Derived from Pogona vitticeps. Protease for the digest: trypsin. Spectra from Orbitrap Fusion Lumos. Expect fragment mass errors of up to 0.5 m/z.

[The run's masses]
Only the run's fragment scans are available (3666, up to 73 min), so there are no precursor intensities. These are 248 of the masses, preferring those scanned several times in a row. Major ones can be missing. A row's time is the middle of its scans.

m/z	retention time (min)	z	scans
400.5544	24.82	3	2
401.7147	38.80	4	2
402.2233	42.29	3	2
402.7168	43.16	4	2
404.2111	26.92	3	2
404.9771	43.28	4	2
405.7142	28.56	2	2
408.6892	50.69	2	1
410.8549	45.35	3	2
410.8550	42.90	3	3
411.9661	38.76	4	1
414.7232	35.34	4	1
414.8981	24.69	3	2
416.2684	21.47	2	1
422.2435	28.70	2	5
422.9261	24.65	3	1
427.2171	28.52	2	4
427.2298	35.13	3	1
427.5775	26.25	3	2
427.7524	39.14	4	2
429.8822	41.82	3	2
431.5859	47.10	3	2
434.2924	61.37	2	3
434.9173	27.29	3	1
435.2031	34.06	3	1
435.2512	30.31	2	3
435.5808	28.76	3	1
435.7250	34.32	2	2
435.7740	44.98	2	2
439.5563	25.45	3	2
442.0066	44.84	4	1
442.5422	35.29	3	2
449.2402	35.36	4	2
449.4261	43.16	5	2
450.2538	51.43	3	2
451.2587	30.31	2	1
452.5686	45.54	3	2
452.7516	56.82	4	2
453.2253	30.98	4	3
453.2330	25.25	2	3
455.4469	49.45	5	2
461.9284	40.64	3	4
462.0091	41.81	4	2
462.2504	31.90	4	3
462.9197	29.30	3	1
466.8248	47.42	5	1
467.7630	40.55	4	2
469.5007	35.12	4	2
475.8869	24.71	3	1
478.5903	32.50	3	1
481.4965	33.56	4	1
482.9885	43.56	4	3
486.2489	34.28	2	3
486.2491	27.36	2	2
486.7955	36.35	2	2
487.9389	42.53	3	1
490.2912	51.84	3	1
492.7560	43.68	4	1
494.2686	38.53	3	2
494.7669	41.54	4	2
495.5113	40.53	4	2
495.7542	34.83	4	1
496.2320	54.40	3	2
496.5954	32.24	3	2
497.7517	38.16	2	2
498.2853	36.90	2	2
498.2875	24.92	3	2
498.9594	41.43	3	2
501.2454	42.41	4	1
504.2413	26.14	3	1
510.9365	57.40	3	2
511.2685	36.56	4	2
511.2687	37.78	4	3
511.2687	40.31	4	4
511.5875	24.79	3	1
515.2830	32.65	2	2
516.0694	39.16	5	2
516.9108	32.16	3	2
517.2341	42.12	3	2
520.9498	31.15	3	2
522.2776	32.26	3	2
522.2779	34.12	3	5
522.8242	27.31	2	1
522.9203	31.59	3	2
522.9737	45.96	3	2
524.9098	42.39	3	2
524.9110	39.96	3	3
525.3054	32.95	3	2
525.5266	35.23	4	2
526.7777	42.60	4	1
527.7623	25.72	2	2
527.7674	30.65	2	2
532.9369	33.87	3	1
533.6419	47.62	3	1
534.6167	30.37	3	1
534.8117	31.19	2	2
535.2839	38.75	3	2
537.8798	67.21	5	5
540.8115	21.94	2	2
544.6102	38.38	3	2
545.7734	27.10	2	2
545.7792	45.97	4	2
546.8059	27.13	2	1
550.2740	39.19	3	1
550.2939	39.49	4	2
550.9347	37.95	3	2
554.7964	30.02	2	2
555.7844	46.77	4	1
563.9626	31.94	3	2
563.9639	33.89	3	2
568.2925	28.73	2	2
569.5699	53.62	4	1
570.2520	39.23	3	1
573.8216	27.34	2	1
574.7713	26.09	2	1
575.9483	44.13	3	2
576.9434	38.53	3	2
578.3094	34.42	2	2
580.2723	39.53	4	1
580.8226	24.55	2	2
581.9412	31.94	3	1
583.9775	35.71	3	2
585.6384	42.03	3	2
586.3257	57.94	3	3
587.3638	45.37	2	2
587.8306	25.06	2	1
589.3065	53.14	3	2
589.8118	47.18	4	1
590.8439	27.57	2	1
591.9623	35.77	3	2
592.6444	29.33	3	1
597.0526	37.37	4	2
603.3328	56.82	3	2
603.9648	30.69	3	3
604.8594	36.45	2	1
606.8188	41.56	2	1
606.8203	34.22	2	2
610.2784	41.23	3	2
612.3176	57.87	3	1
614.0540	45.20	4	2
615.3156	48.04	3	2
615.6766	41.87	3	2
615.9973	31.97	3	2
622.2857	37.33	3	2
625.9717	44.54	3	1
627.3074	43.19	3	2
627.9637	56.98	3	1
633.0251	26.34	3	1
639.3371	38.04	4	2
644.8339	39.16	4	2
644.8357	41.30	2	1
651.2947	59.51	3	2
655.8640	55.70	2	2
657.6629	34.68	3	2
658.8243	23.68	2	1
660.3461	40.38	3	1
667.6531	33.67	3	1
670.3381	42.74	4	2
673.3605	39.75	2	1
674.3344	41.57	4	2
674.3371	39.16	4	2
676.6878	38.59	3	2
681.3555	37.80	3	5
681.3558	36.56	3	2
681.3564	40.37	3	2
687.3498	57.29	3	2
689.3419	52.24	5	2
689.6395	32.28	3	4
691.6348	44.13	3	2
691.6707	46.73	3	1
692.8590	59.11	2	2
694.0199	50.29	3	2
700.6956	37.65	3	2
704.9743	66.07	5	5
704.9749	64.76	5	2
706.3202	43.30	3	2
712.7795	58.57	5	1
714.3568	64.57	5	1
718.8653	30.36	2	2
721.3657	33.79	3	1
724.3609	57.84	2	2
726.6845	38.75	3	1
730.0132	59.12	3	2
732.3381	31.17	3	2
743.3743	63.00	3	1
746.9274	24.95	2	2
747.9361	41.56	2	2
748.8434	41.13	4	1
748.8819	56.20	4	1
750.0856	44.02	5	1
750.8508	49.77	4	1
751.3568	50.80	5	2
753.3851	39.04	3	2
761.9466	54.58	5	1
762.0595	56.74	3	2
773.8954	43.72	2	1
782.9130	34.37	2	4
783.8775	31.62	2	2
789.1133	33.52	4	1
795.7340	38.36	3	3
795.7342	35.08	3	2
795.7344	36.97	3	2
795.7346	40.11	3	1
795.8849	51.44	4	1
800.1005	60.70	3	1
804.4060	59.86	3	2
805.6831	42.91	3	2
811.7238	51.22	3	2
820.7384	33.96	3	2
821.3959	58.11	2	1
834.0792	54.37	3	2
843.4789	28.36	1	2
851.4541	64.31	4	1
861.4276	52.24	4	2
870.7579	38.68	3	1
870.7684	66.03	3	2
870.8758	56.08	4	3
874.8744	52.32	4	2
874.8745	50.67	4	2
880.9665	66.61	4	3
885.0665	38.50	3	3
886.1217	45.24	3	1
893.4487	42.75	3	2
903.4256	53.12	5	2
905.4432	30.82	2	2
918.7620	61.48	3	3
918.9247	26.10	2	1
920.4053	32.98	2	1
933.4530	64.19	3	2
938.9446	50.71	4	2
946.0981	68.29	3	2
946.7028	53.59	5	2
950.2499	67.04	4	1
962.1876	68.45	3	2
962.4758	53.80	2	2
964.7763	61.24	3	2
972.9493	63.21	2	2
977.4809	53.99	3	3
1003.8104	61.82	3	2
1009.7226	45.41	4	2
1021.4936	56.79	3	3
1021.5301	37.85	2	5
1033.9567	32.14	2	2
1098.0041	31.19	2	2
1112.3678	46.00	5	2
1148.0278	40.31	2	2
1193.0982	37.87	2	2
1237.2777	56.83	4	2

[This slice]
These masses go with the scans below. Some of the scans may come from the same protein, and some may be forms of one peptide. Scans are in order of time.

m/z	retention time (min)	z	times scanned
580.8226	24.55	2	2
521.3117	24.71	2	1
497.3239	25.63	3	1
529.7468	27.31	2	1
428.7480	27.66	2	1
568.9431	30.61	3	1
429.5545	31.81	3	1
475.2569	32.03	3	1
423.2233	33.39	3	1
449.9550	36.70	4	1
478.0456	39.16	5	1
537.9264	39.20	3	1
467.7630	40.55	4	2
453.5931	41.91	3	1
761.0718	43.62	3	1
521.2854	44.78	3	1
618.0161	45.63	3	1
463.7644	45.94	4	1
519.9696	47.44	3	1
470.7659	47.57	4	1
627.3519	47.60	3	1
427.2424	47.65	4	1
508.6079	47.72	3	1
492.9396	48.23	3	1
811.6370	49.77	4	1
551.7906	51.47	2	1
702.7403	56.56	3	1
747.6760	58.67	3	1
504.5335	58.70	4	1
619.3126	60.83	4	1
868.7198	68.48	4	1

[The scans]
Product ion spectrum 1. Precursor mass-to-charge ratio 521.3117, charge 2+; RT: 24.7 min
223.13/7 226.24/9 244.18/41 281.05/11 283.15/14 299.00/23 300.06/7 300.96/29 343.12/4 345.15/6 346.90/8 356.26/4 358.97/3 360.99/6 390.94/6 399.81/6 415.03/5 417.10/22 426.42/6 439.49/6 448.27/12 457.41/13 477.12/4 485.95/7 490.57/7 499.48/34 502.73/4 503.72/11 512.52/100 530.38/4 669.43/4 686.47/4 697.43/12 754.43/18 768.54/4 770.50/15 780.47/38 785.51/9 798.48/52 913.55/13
Fragment assignments:
226.24: y2-H2O
244.18: y2
345.15: y3
356.26: b4
448.27: b9²⁺ or y8-H2O²⁺
457.41: y8²⁺
485.95: y9²⁺
512.52: precursor-H2O²⁺
530.38: y5
686.47: y6
697.43: b7
768.54: y7-NH3
770.50: a8
780.47: b8-H2O
785.51: y7
798.48: b8
913.55: y8
Best match: AGKVRGQTPK
Confidence in the match: secure, 99%

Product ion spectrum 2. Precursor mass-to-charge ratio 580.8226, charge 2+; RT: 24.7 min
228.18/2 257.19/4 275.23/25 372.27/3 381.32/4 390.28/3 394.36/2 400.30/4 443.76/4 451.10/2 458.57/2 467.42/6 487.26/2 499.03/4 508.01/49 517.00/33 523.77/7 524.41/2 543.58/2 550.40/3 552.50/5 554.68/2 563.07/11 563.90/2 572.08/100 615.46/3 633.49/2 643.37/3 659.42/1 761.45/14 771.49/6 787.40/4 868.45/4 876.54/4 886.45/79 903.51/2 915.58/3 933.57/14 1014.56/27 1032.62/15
Fragment assignments: no assignments
Best match: no reliable match

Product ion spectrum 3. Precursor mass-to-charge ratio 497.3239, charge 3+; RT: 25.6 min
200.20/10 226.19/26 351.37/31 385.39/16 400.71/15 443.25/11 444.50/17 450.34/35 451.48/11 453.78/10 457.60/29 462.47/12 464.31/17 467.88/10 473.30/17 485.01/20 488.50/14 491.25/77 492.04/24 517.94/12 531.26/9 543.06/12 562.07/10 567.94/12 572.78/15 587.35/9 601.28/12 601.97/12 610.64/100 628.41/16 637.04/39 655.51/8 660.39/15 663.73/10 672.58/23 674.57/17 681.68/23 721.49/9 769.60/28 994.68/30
Fragment assignments:
200.20: y2-H2O
351.37: b4-NH3
385.39: y7²⁺
443.25: y4
450.34: y12³⁺
491.25: precursor-H2O³⁺
562.07: y10²⁺
610.64: y11²⁺
637.04: b12²⁺
655.51: y6-NH3
663.73: b13-H2O²⁺
672.58: y6 or b13²⁺
674.57: y12²⁺
721.49: b7
769.60: y7
994.68: y9
Best match: AAKPKPKPKTPKAK
Confidence in the match: secure, 99%

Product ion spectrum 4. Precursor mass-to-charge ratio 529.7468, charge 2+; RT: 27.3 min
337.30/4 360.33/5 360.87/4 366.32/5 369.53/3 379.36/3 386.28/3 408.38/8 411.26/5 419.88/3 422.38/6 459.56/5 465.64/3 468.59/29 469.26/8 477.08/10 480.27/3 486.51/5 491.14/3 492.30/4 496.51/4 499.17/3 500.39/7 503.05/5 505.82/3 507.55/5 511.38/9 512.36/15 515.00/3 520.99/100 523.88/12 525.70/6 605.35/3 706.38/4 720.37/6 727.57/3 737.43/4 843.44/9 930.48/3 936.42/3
Fragment assignments:
492.30: b4-NH3
520.99: precursor-H2O²⁺
605.35: b5-NH3
706.38: y6
720.37: b6-NH3
737.43: b6
843.44: y7
930.48: y8
936.42: b8-NH3
Best match: QSHRIDTDS
Confidence in the match: secure, 99%

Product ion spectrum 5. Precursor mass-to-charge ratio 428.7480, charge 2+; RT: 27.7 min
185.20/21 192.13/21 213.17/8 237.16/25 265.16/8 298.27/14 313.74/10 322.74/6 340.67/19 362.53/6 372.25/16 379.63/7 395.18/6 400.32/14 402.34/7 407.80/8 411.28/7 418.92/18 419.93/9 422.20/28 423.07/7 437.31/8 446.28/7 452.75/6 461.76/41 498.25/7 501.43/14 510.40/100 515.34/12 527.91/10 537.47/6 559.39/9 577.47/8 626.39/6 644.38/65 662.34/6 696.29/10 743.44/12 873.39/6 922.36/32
Fragment assignments:
185.20: a2
213.17: b2
313.74: y5-H2O²⁺
322.74: y5²⁺
372.25: y6²⁺
400.32: y3
498.25: y4-NH3
515.34: y4
626.39: y5-H2O
644.38: y5
743.44: y6
Best match: LVEDKPR
Confidence in the match: favoured, 80%

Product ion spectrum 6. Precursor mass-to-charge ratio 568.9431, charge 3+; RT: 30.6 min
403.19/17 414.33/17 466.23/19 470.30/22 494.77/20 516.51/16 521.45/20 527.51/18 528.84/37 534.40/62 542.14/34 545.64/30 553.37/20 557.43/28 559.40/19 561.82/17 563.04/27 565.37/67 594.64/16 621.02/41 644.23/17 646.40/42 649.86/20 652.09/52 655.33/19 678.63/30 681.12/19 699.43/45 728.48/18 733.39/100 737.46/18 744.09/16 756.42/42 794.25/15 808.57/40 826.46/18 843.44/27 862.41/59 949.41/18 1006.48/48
Fragment assignments:
403.19: y4
466.23: y9-H2O²⁺
470.30: b4
494.77: y10-H2O²⁺
521.45: b10-H2O²⁺
553.37: b5-H2O
559.40: y5
563.04: precursor-H2O³⁺
646.40: y6
652.09: b12²⁺
699.43: b6
728.48: a7
733.39: y7
744.09: b14²⁺
756.42: b7
808.57: b15²⁺
826.46: b8-NH3
843.44: b8
862.41: y8
949.41: y9
1006.48: y10
Best match: IRAETQGSESSRPSEA
Confidence in the match: secure, 99%

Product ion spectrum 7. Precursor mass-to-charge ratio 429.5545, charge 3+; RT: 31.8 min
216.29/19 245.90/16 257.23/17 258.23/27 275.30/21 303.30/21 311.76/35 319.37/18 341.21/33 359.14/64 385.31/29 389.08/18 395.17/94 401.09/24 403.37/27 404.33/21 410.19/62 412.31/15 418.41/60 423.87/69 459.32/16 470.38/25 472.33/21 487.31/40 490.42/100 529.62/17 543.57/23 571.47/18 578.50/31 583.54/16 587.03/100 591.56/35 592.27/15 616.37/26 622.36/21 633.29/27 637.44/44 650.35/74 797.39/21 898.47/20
Fragment assignments:
245.90: y4²⁺
257.23: y2-H2O
258.23: y2-NH3
275.30: y2
319.37: y5²⁺
341.21: b3-NH3
385.31: y3-H2O
401.09: y6²⁺
403.37: y3
423.87: precursor-H2O³⁺
459.32: a4
472.33: y4-H2O
487.31: b4
490.42: y4
543.57: y8²⁺
587.03: y9²⁺
637.44: y5
650.35: b5
797.39: b6
Best match: NSREYFSKQK
Confidence in the match: secure, 99%

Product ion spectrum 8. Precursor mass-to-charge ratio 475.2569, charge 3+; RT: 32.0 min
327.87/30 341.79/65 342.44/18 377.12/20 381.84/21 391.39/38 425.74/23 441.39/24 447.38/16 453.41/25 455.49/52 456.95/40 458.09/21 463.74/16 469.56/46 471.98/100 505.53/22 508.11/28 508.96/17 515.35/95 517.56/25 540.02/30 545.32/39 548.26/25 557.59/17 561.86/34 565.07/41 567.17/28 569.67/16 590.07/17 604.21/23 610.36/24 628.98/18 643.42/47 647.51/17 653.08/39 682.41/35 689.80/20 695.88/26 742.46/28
Fragment assignments:
341.79: b6²⁺
391.39: b7²⁺
455.49: b8²⁺
469.56: precursor-H2O³⁺
515.35: y5
517.56: y10²⁺
545.32: b5
590.07: b11²⁺ or y11-H2O²⁺
643.42: y6
682.41: b6
742.46: y7
Best match: RAYPGHVQPATAR
Confidence in the match: secure, 99%

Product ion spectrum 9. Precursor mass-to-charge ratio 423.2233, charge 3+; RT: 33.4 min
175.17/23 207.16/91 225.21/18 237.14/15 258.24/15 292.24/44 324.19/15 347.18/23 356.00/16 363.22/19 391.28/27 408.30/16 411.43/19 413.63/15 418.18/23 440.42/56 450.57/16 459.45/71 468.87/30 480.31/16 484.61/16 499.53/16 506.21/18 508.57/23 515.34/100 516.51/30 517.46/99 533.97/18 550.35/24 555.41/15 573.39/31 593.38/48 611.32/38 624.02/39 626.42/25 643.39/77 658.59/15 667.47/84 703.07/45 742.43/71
Compared with scan 8, the neutral mass is about 156.10 Da lighter. The peaks in common include that scan's y5, y6, y7 and y10²⁺.
Fragment assignments:
175.17: y1
207.16: a2
258.24: y5²⁺
347.18: y3
418.18: y4
440.42: y8²⁺
468.87: y9²⁺
515.34: y5
516.51: y5 isotope
517.46: y10²⁺
643.39: y6
742.43: y7
Best match: AYPGHVQPATAR
Confidence in the match: secure, 99%

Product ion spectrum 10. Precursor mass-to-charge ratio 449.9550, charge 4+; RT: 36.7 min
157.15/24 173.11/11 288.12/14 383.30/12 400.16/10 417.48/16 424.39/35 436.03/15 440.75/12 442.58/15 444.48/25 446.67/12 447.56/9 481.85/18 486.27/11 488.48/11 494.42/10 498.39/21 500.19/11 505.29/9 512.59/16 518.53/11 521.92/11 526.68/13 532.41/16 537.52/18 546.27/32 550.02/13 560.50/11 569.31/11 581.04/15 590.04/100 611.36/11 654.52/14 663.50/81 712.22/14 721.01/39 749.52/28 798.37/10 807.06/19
Fragment assignments:
157.15: a2 or y1-H2O
424.39: y6²⁺
481.85: y7²⁺
488.48: b13³⁺
500.19: y12³⁺
546.27: y8²⁺
590.04: y9²⁺
663.50: y10²⁺
721.01: y11²⁺
749.52: y12²⁺
807.06: y13²⁺
Best match: ALDGDFSEDNRNKC(+57.02)R
Confidence in the match: secure, 99%

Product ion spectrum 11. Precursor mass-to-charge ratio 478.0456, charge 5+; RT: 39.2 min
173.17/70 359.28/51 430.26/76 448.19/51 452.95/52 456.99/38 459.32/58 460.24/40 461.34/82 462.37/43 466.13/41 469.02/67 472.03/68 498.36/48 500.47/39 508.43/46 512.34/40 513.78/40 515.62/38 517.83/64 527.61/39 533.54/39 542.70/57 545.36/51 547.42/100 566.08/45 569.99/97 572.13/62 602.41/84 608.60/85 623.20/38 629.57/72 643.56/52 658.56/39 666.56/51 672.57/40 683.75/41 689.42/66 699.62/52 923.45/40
Fragment assignments:
359.28: y3
430.26: y4
545.36: y5
602.41: y6
689.42: y7
923.45: b9
Best match: AKTDHGAEIVYKSPTVSGDASPR
Confidence in the match: probable, 90%

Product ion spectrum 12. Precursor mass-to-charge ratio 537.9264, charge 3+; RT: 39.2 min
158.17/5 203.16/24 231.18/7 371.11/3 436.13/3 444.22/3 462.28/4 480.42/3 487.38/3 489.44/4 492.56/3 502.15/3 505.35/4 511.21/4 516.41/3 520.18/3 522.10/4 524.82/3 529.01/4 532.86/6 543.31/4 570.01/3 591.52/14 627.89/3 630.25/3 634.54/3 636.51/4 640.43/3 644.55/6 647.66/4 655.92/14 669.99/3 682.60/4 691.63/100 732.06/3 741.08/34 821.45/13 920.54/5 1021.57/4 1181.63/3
Fragment assignments:
158.17: y1-NH3
203.16: a2
231.18: b2
436.13: y3
520.18: y4-NH3
591.52: y10²⁺
655.92: y11²⁺
691.63: y12²⁺
741.08: y13²⁺
821.45: y7
920.54: y8
1021.57: y9
1181.63: y10
Best match: MVAEC(+57.02)TVKGVTC(+57.02)TR
Confidence in the match: secure, 99%

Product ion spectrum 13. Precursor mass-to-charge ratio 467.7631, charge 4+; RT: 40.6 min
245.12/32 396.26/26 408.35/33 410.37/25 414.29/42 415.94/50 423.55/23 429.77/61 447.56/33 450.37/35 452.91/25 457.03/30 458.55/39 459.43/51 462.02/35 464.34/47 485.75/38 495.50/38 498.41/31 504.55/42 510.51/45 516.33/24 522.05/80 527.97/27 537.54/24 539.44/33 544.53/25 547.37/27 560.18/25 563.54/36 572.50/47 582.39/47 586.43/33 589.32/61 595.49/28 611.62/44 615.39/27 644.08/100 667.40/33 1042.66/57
Fragment assignments:
396.26: b4-H2O
414.29: b4
415.94: y7²⁺
429.77: y11³⁺
485.75: y13³⁺
522.05: y9²⁺
582.39: b6
589.32: y5
595.49: y10²⁺
644.08: y11²⁺
1042.66: y9
Best match: LQTAPAPM(+15.99)PDLKNIKSK
Confidence in the match: probable, 90%

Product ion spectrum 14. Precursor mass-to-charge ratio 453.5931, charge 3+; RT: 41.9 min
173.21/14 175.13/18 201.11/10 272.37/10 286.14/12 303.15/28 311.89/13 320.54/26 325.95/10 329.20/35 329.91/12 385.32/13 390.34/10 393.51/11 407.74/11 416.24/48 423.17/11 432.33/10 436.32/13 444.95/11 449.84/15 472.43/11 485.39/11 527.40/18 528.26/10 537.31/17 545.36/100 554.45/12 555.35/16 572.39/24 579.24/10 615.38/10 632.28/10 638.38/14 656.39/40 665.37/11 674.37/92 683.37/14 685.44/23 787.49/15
Fragment assignments:
175.13: y1
286.14: y2-NH3
303.15: y2
407.74: b7²⁺
416.24: y3
472.43: b8²⁺
485.39: b4 or y8-H2O²⁺
545.36: y4
572.39: b5
674.37: y5
685.44: b6
787.49: y6
Best match: KKDLSLEEIQR
Confidence in the match: secure, 99%

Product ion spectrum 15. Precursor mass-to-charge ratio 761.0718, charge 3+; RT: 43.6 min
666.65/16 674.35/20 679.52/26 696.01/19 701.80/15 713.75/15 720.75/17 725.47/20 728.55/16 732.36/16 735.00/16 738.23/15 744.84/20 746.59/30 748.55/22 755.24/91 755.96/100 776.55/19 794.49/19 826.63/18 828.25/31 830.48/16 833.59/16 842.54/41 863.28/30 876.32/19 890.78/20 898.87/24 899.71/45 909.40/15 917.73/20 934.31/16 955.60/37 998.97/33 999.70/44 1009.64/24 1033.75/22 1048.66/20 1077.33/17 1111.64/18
Fragment assignments: no assignments
Best match: no peptide assigned

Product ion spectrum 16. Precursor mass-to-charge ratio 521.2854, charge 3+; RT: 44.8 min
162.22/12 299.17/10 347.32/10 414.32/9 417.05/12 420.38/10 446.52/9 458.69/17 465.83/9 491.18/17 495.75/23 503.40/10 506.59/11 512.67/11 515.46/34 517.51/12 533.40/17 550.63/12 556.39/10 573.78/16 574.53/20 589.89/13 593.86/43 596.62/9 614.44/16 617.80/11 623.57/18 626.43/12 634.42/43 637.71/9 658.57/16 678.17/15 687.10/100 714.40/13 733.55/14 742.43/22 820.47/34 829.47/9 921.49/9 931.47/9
Fragment assignments:
347.32: y3
506.59: b10-H2O²⁺
533.40: y5
573.78: y11²⁺
614.44: b6
634.42: y6
733.55: y7
742.43: b7
820.47: y8
829.47: b8
Best match: TKEGVVQSVTSVAEK
Confidence in the match: secure, 99%

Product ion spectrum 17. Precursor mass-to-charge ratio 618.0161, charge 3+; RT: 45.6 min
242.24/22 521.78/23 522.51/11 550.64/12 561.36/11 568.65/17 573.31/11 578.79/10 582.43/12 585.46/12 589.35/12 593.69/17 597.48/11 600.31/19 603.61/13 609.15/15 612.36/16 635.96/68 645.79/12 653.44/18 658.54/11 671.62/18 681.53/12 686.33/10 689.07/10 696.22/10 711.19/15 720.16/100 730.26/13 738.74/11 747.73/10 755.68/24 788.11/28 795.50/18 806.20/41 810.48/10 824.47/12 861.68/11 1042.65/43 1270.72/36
Relative to scan 13, the neutral mass is about 16.00 Da lighter. Shared peaks include scan 13's b6, y5, y9 and y9²⁺. Shifted by that mass, divided by the ion's charge: that scan's y11²⁺ to 635.96.
Fragment assignments:
242.24: b2
521.78: y9²⁺
568.65: b11²⁺
582.43: b6
589.35: y5
612.36: precursor-H2O³⁺
635.96: y11²⁺
671.62: y12²⁺
720.16: y13²⁺
755.68: y14²⁺
806.20: y15²⁺
810.48: b8
1042.65: y9
1270.72: y11
Best match: LQTAPAPMPDLKNIKSK
Confidence in the match: secure, 99%

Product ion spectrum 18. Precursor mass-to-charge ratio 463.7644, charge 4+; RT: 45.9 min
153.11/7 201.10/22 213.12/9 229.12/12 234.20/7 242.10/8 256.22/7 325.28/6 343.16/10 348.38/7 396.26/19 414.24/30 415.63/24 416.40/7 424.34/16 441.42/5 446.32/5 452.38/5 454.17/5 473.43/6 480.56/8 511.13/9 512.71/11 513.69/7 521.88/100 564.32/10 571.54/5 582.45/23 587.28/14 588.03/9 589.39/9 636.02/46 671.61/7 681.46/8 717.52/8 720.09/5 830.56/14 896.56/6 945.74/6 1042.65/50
Same neutral mass as scan 17, at another charge and at about the same time. The peaks in common include that scan's b2, b6, y5, y9, y9²⁺, y11²⁺, y12²⁺ and y13²⁺.
Fragment assignments:
234.20: y2
242.10: b2
325.28: b3-H2O
343.16: b3
348.38: y9³⁺
396.26: b4-H2O
414.24: b4
424.34: y11³⁺
454.17: b9²⁺
473.43: y8²⁺
480.56: y13³⁺
511.13: b5
521.88: y9²⁺
564.32: b6-H2O
582.45: b6
587.28: y10²⁺
589.39: y5
636.02: y11²⁺
671.61: y12²⁺
717.52: y6
720.09: y13²⁺
830.56: y7
945.74: y8
1042.65: y9
Best match: LQTAPAPMPDLKNIKSK
Confidence in the match: secure, 99%

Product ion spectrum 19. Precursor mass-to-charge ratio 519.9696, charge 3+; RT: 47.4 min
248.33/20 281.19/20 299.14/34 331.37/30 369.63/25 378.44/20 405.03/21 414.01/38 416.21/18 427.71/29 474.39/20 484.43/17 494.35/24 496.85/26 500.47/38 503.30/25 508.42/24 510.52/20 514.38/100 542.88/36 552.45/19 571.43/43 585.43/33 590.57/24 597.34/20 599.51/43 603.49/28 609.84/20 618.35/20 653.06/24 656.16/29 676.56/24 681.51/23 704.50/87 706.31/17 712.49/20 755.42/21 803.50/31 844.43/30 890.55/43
Fragment assignments:
248.33: y2
378.44: b8²⁺
427.71: b9²⁺
474.39: y4
494.35: y9²⁺
542.88: b11²⁺
571.43: b6
585.43: y5-H2O
590.57: b12-H2O²⁺
599.51: b12²⁺
603.49: y5
656.16: b13²⁺
704.50: y6
755.42: b8
803.50: y7
890.55: y8
Best match: ARKASGPSVTELLTK
Confidence in the match: secure, 99%

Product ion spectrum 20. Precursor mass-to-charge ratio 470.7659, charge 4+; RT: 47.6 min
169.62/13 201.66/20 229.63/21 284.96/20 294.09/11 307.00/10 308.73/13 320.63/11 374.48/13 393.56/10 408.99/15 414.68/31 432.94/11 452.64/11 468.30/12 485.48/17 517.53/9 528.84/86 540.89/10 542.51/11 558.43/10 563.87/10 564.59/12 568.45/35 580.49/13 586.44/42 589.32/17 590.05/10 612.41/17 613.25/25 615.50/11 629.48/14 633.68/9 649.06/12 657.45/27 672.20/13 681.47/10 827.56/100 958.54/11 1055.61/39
Fragment assignments:
408.99: y11³⁺
414.68: y7²⁺
468.30: b4-NH3
485.48: b4 or y4-NH3
558.43: a5
563.87: y10²⁺
568.45: b5-H2O
586.44: b5
612.41: y11²⁺
615.50: y5
629.48: a6
633.68: b12²⁺
657.45: b6
827.56: y7
958.54: y8
1055.61: y9
Best match: SRLQTAPAPMPDLKNIK
Confidence in the match: secure, 99%

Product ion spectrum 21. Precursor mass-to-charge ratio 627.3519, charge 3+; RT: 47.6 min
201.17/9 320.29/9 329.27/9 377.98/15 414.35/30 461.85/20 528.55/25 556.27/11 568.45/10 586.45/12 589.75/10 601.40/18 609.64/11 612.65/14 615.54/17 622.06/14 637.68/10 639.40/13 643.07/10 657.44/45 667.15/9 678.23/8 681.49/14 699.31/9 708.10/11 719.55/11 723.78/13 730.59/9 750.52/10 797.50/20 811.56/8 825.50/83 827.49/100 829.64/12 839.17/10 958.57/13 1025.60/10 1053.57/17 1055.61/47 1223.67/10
The same neutral mass as scan 20, at another charge and at about the same time. Recurring here: scan 20's b5, b6, y5, y7, y7²⁺, y8, y9 and y11²⁺.
Fragment assignments:
320.29: y8³⁺ or b6-H2O²⁺
329.27: a3 or b6²⁺
377.98: b7²⁺
414.35: y7²⁺
461.85: b9²⁺
528.55: y9²⁺
586.45: b5
612.65: y11²⁺
615.54: y5
657.44: b6
730.59: y6
825.50: b8
827.49: y7
958.57: y8
1053.57: b10
1055.61: y9
1223.67: y11
Best match: SRLQTAPAPMPDLKNIK
Confidence in the match: secure, 99%

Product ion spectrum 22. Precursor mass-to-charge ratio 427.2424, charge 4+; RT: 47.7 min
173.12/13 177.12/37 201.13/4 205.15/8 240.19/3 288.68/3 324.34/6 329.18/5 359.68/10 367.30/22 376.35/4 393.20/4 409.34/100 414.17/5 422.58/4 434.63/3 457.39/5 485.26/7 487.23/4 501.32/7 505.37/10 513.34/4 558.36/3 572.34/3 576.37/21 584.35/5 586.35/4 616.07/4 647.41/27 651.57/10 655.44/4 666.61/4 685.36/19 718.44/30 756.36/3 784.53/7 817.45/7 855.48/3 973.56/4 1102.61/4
Fragment assignments:
177.12: a2
205.15: b2
288.68: y5²⁺
324.34: y6²⁺
359.68: y7²⁺
367.30: b7²⁺
376.35: y3
409.34: y8²⁺
505.37: y4
558.36: y5-H2O
576.37: y5
586.35: b6-H2O
616.07: y12²⁺
647.41: y6
651.57: y13²⁺
718.44: y7
817.45: y8
973.56: y10
1102.61: y11
Best match: GFSIAKEGVVAAAEKTK
Confidence in the match: secure, 99%

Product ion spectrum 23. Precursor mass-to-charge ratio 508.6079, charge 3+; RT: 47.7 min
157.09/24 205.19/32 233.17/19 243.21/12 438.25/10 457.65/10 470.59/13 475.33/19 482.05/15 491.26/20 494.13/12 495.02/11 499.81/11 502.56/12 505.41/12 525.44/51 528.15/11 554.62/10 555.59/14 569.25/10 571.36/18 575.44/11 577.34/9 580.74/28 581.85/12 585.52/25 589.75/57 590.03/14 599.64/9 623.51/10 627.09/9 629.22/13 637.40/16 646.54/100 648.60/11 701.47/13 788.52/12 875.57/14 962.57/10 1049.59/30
Fragment assignments:
157.09: y1-H2O
205.19: a2
233.17: b2
438.25: y8²⁺
475.33: y4
482.05: y9²⁺
525.44: y10²⁺ or b10²⁺
571.36: y5-NH3
590.03: y11²⁺
637.40: y12-H2O²⁺
646.54: y12²⁺
701.47: y6
788.52: y7
875.57: y8
962.57: y9
1049.59: y10 or b10
Best match: TMLESSSSLIKTAR
Confidence in the match: secure, 99%

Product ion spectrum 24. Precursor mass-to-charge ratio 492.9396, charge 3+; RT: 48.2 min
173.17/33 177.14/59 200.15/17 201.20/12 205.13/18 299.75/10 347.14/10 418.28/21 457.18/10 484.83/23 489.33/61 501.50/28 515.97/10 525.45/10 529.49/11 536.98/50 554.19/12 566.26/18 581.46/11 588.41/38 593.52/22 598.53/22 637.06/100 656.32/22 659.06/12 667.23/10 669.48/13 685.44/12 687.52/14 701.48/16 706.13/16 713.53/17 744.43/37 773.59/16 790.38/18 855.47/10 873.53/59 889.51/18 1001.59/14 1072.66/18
Compared with scan 22, this peptide measures about 229.14 Da lighter. Shared peaks include scan 22's b2. Moved by the same mass: that scan's y5 to 347.14 (y3 here), y6 to 418.28 (y4 here), y7 to 489.33 (y5 here), y8 to 588.41 (y6 here), y10 to 744.43 (y8 here).
Fragment assignments:
177.14: a2
205.13: b2
347.14: y3
418.28: y4
489.33: y5
501.50: y10²⁺
536.98: y11²⁺
566.26: b12²⁺
588.41: y6
593.52: y12²⁺
637.06: y13²⁺
669.48: y7-H2O
687.52: y7
701.48: y14-H2O²⁺
744.43: y8
790.38: b8
855.47: y9-H2O
873.53: y9
889.51: b9
1001.59: y10
1072.66: y11
Best match: GFSIAKEGVVAAAEK
Confidence in the match: secure, 99%

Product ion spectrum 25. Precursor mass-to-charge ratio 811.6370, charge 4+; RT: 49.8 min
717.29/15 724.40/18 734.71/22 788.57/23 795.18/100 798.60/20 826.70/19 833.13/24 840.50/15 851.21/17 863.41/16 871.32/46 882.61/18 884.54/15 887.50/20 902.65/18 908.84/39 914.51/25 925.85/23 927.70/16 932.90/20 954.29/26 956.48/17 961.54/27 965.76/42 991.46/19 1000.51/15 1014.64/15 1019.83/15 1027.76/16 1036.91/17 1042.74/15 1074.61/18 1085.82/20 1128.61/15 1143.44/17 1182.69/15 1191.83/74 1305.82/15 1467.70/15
Fragment assignments:
795.18: y22³⁺
798.60: y15²⁺
908.84: y25³⁺
914.51: y8
965.76: b27³⁺
991.46: y18²⁺
1027.76: y9
1074.61: b10
1085.82: y20²⁺
1128.61: y10
1143.44: b11-H2O or y21²⁺
1191.83: y22²⁺
1305.82: y24²⁺
1467.70: y13
Best match: VSSSC(+57.02)LDLPDSTEEKGAPIETLGYHHASSR
Confidence in the match: probable, 90%

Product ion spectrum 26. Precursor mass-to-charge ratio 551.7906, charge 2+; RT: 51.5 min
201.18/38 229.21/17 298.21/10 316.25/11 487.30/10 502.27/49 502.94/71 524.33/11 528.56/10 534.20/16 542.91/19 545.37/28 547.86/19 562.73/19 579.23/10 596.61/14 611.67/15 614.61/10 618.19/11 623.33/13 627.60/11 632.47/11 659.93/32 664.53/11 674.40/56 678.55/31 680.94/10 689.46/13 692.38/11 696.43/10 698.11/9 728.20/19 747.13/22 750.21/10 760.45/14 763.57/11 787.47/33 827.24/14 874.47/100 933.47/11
Relative to scan 14, the neutral mass is about 256.19 Da lighter. The peaks in common include scan 14's y4, y5 and y6. Moved by the same mass: that scan's b5 to 316.25 (b3 here).
Fragment assignments:
201.18: a2
229.21: b2
298.21: b3-H2O
316.25: b3
542.91: precursor-H2O²⁺
545.37: y4
674.40: y5
787.47: y6
874.47: y7
Best match: DLSLEEIQR
Confidence in the match: secure, 99%

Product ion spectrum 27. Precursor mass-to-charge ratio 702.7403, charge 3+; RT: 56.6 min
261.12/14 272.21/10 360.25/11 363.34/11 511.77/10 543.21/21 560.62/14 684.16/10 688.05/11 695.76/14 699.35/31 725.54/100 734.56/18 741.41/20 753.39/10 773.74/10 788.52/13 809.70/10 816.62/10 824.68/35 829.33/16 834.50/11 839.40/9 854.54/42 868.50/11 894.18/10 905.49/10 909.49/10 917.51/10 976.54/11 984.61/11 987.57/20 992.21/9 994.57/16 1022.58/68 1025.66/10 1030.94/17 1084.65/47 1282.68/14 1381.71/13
Fragment assignments:
363.34: y6²⁺
511.77: b10²⁺
543.21: y9²⁺
560.62: b11²⁺
725.54: y6
741.41: b7
824.68: y7
854.54: b8
987.57: y8
1022.58: b10
1084.65: y9
1282.68: b12
1381.71: b13
Best match: IGPSRTEIPAPYVPIQVIR
Confidence in the match: probable, 90%

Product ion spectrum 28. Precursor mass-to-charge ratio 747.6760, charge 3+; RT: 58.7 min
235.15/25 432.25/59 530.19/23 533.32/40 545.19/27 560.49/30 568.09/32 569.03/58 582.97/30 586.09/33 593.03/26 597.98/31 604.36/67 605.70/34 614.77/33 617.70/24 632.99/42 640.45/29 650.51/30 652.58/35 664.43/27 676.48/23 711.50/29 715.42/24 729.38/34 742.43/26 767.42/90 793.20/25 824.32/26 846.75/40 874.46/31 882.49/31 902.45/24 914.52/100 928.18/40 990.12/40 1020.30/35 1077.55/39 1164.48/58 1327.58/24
Fragment assignments:
235.15: a2
432.25: y4
530.19: y9-H2O²⁺
533.32: y5
582.97: b10²⁺
604.36: y6
664.43: b11²⁺
767.42: y7
824.32: b7
914.52: y8
990.12: y17²⁺
1077.55: y9
1164.48: b10
1327.58: b11
Best match: MMFNKGDGPWYFYATPSTK
Confidence in the match: secure, 99%

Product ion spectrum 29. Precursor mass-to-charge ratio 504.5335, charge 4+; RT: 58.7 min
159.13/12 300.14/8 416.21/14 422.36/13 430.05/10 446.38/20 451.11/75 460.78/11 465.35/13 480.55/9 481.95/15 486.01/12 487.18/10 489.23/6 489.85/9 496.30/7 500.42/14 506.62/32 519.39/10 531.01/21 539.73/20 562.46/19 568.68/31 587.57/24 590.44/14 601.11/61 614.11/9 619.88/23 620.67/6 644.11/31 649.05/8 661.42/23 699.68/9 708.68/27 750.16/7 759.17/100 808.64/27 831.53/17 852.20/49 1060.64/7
Fragment assignments:
159.13: b2
416.21: y8²⁺
480.55: y9²⁺
506.62: y14³⁺
519.39: y4
531.01: y10²⁺
539.73: y15³⁺
568.68: y16³⁺
587.57: y11²⁺
590.44: y5
601.11: y17³⁺
644.11: y12²⁺
649.05: y19³⁺
661.42: y6
699.68: y13-H2O²⁺
708.68: y13²⁺
750.16: y14-H2O²⁺
759.17: y14²⁺
808.64: y15²⁺
831.53: y8
852.20: y16²⁺
1060.64: y10
Best match: ASGPSVTELLTKAVAASKER
Confidence in the match: secure, 99%

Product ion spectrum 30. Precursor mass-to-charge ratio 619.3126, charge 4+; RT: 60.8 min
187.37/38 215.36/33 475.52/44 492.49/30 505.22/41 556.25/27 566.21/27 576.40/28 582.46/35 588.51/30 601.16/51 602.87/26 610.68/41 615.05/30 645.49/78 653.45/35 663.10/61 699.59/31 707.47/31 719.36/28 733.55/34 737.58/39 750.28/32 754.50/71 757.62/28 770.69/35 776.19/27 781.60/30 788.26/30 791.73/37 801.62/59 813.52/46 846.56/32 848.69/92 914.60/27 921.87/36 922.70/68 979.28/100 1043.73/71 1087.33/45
Fragment assignments:
215.36: b2
475.52: y4
566.21: y15³⁺
588.51: y5
645.49: y6
653.45: y17³⁺
733.55: y13²⁺
754.50: y20³⁺
801.62: y8
848.69: y15²⁺
914.60: y9
979.28: y17²⁺
1043.73: y10
1087.33: y19²⁺
Best match: LTSSENFDDYMKELGVGLATRK
Confidence in the match: secure, 99%

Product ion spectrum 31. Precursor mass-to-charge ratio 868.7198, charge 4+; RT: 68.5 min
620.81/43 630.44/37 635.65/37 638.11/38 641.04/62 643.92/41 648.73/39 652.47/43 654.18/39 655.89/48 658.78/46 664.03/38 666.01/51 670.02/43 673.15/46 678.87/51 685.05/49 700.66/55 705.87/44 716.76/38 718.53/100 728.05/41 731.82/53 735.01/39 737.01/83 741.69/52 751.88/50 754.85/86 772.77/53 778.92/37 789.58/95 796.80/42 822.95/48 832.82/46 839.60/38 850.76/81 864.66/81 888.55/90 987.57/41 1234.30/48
Fragment assignments:
718.53: y7
789.58: y8
864.66: precursor-H2O⁴⁺
888.55: y9
987.57: y10 or y29³⁺
Best match: EGVVQSVTSVAEKTKEQANLVGETVVASVNTVAK
Confidence in the match: uncertain, 60%

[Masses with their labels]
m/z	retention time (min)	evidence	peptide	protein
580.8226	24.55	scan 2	unassigned	-
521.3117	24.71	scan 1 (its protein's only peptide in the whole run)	AGKVRGQTPK	FAU (rests on one peptide)
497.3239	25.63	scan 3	AAKPKPKPKTPKAK	Histone H1.2-like (A0A6J0V3M5)
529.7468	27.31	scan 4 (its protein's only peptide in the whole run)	QSHRIDTDS	DNAJC11 (rests on one peptide)
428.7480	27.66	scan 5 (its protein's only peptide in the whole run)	LVEDKPR (uncertain)	SRSF6, if the peptide is right (rests on one peptide)
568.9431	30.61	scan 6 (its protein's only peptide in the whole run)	IRAETQGSESSRPSEA	BCL7C (rests on one peptide)
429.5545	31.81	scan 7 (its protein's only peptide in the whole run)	NSREYFSKQK	PRDX1 (rests on one peptide)
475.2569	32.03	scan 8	RAYPGHVQPATAR	HOOK3
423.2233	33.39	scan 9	AYPGHVQPATAR	HOOK3
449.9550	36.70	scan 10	ALDGDFSEDNRNKC(+57.02)R	TLN2
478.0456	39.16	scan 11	AKTDHGAEIVYKSPTVSGDASPR	Microtubule-associated protein (A0ABM5GRP7)
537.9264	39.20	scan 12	MVAEC(+57.02)TVKGVTC(+57.02)TR	Myelin P2 protein-like (A0A6J0TAP4)
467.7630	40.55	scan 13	LQTAPAPM(+15.99)PDLKNIKSK	Microtubule-associated protein (A0ABM5GRP7)
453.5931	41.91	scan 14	KKDLSLEEIQR	STMN1
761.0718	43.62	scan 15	unassigned	-
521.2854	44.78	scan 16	TKEGVVQSVTSVAEK	SNCG
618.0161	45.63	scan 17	LQTAPAPMPDLKNIKSK	Microtubule-associated protein (A0ABM5GRP7)
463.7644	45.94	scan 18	LQTAPAPMPDLKNIKSK	Microtubule-associated protein (A0ABM5GRP7)
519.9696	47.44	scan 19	ARKASGPSVTELLTK	H1-4
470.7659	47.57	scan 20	SRLQTAPAPMPDLKNIK	Microtubule-associated protein (A0ABM5GRP7)
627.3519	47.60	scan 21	SRLQTAPAPMPDLKNIK	Microtubule-associated protein (A0ABM5GRP7)
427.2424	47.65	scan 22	GFSIAKEGVVAAAEKTK	SNCG
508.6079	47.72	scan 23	TMLESSSSLIKTAR	TLN2
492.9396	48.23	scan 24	GFSIAKEGVVAAAEK	SNCG
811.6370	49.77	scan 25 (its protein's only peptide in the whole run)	VSSSC(+57.02)LDLPDSTEEKGAPIETLGYHHASSR	RPRD2 (rests on one peptide)
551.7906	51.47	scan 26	DLSLEEIQR	STMN1
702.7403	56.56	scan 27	IGPSRTEIPAPYVPIQVIR	BAG3
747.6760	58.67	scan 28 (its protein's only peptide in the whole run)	MMFNKGDGPWYFYATPSTK	NDUFB5 (rests on one peptide)
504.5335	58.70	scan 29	ASGPSVTELLTKAVAASKER	H1-4
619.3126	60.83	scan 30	LTSSENFDDYMKELGVGLATRK	Myelin P2 protein-like (A0A6J0TAP4)
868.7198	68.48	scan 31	EGVVQSVTSVAEKTKEQANLVGETVVASVNTVAK (uncertain)	SNCG, if the peptide is right

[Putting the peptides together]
- Scans 8 and 9: 2 peptides of Protein Hook homolog 3 isoform X1 (HOOK3, A0A6J0U8L8). These scans cover residues 706-718 of its 718 residues.
- Scans 10 and 23: 2 peptides of Talin-2 (TLN2, A0ABM5EYZ9). These scans cover residues 1547-1561 and 1607-1620 of its 2542 residues.
- Scans 11, 13, 17, 18, 20 and 21: 3 peptides of Microtubule-associated protein (LOC110082048, A0ABM5GRP7). These scans cover residues 433-451 and 576-598 of its 633 residues.
- Scans 12 and 30: 2 peptides of Myelin P2 protein-like (LOC110075877, A0A6J0TAP4). These scans cover residues 11-32 and 114-127 of its 132 residues.
- Scans 14 and 26: 2 peptides of Stathmin (STMN1, A0A6J0UDX4). These scans cover residues 42-52 of its 149 residues.
- Scans 16, 22 and 24: 3 peptides of Gamma-synuclein (SNCG, A0A6J0ULM1). These scans cover residues 7-23 and 44-58 of its 134 residues. Scan 31 may belong here too.
- Scans 19 and 29: 2 peptides of Histone H1.4 (H1-4, A0A6J0T843). These scans cover residues 34-56 of its 215 residues.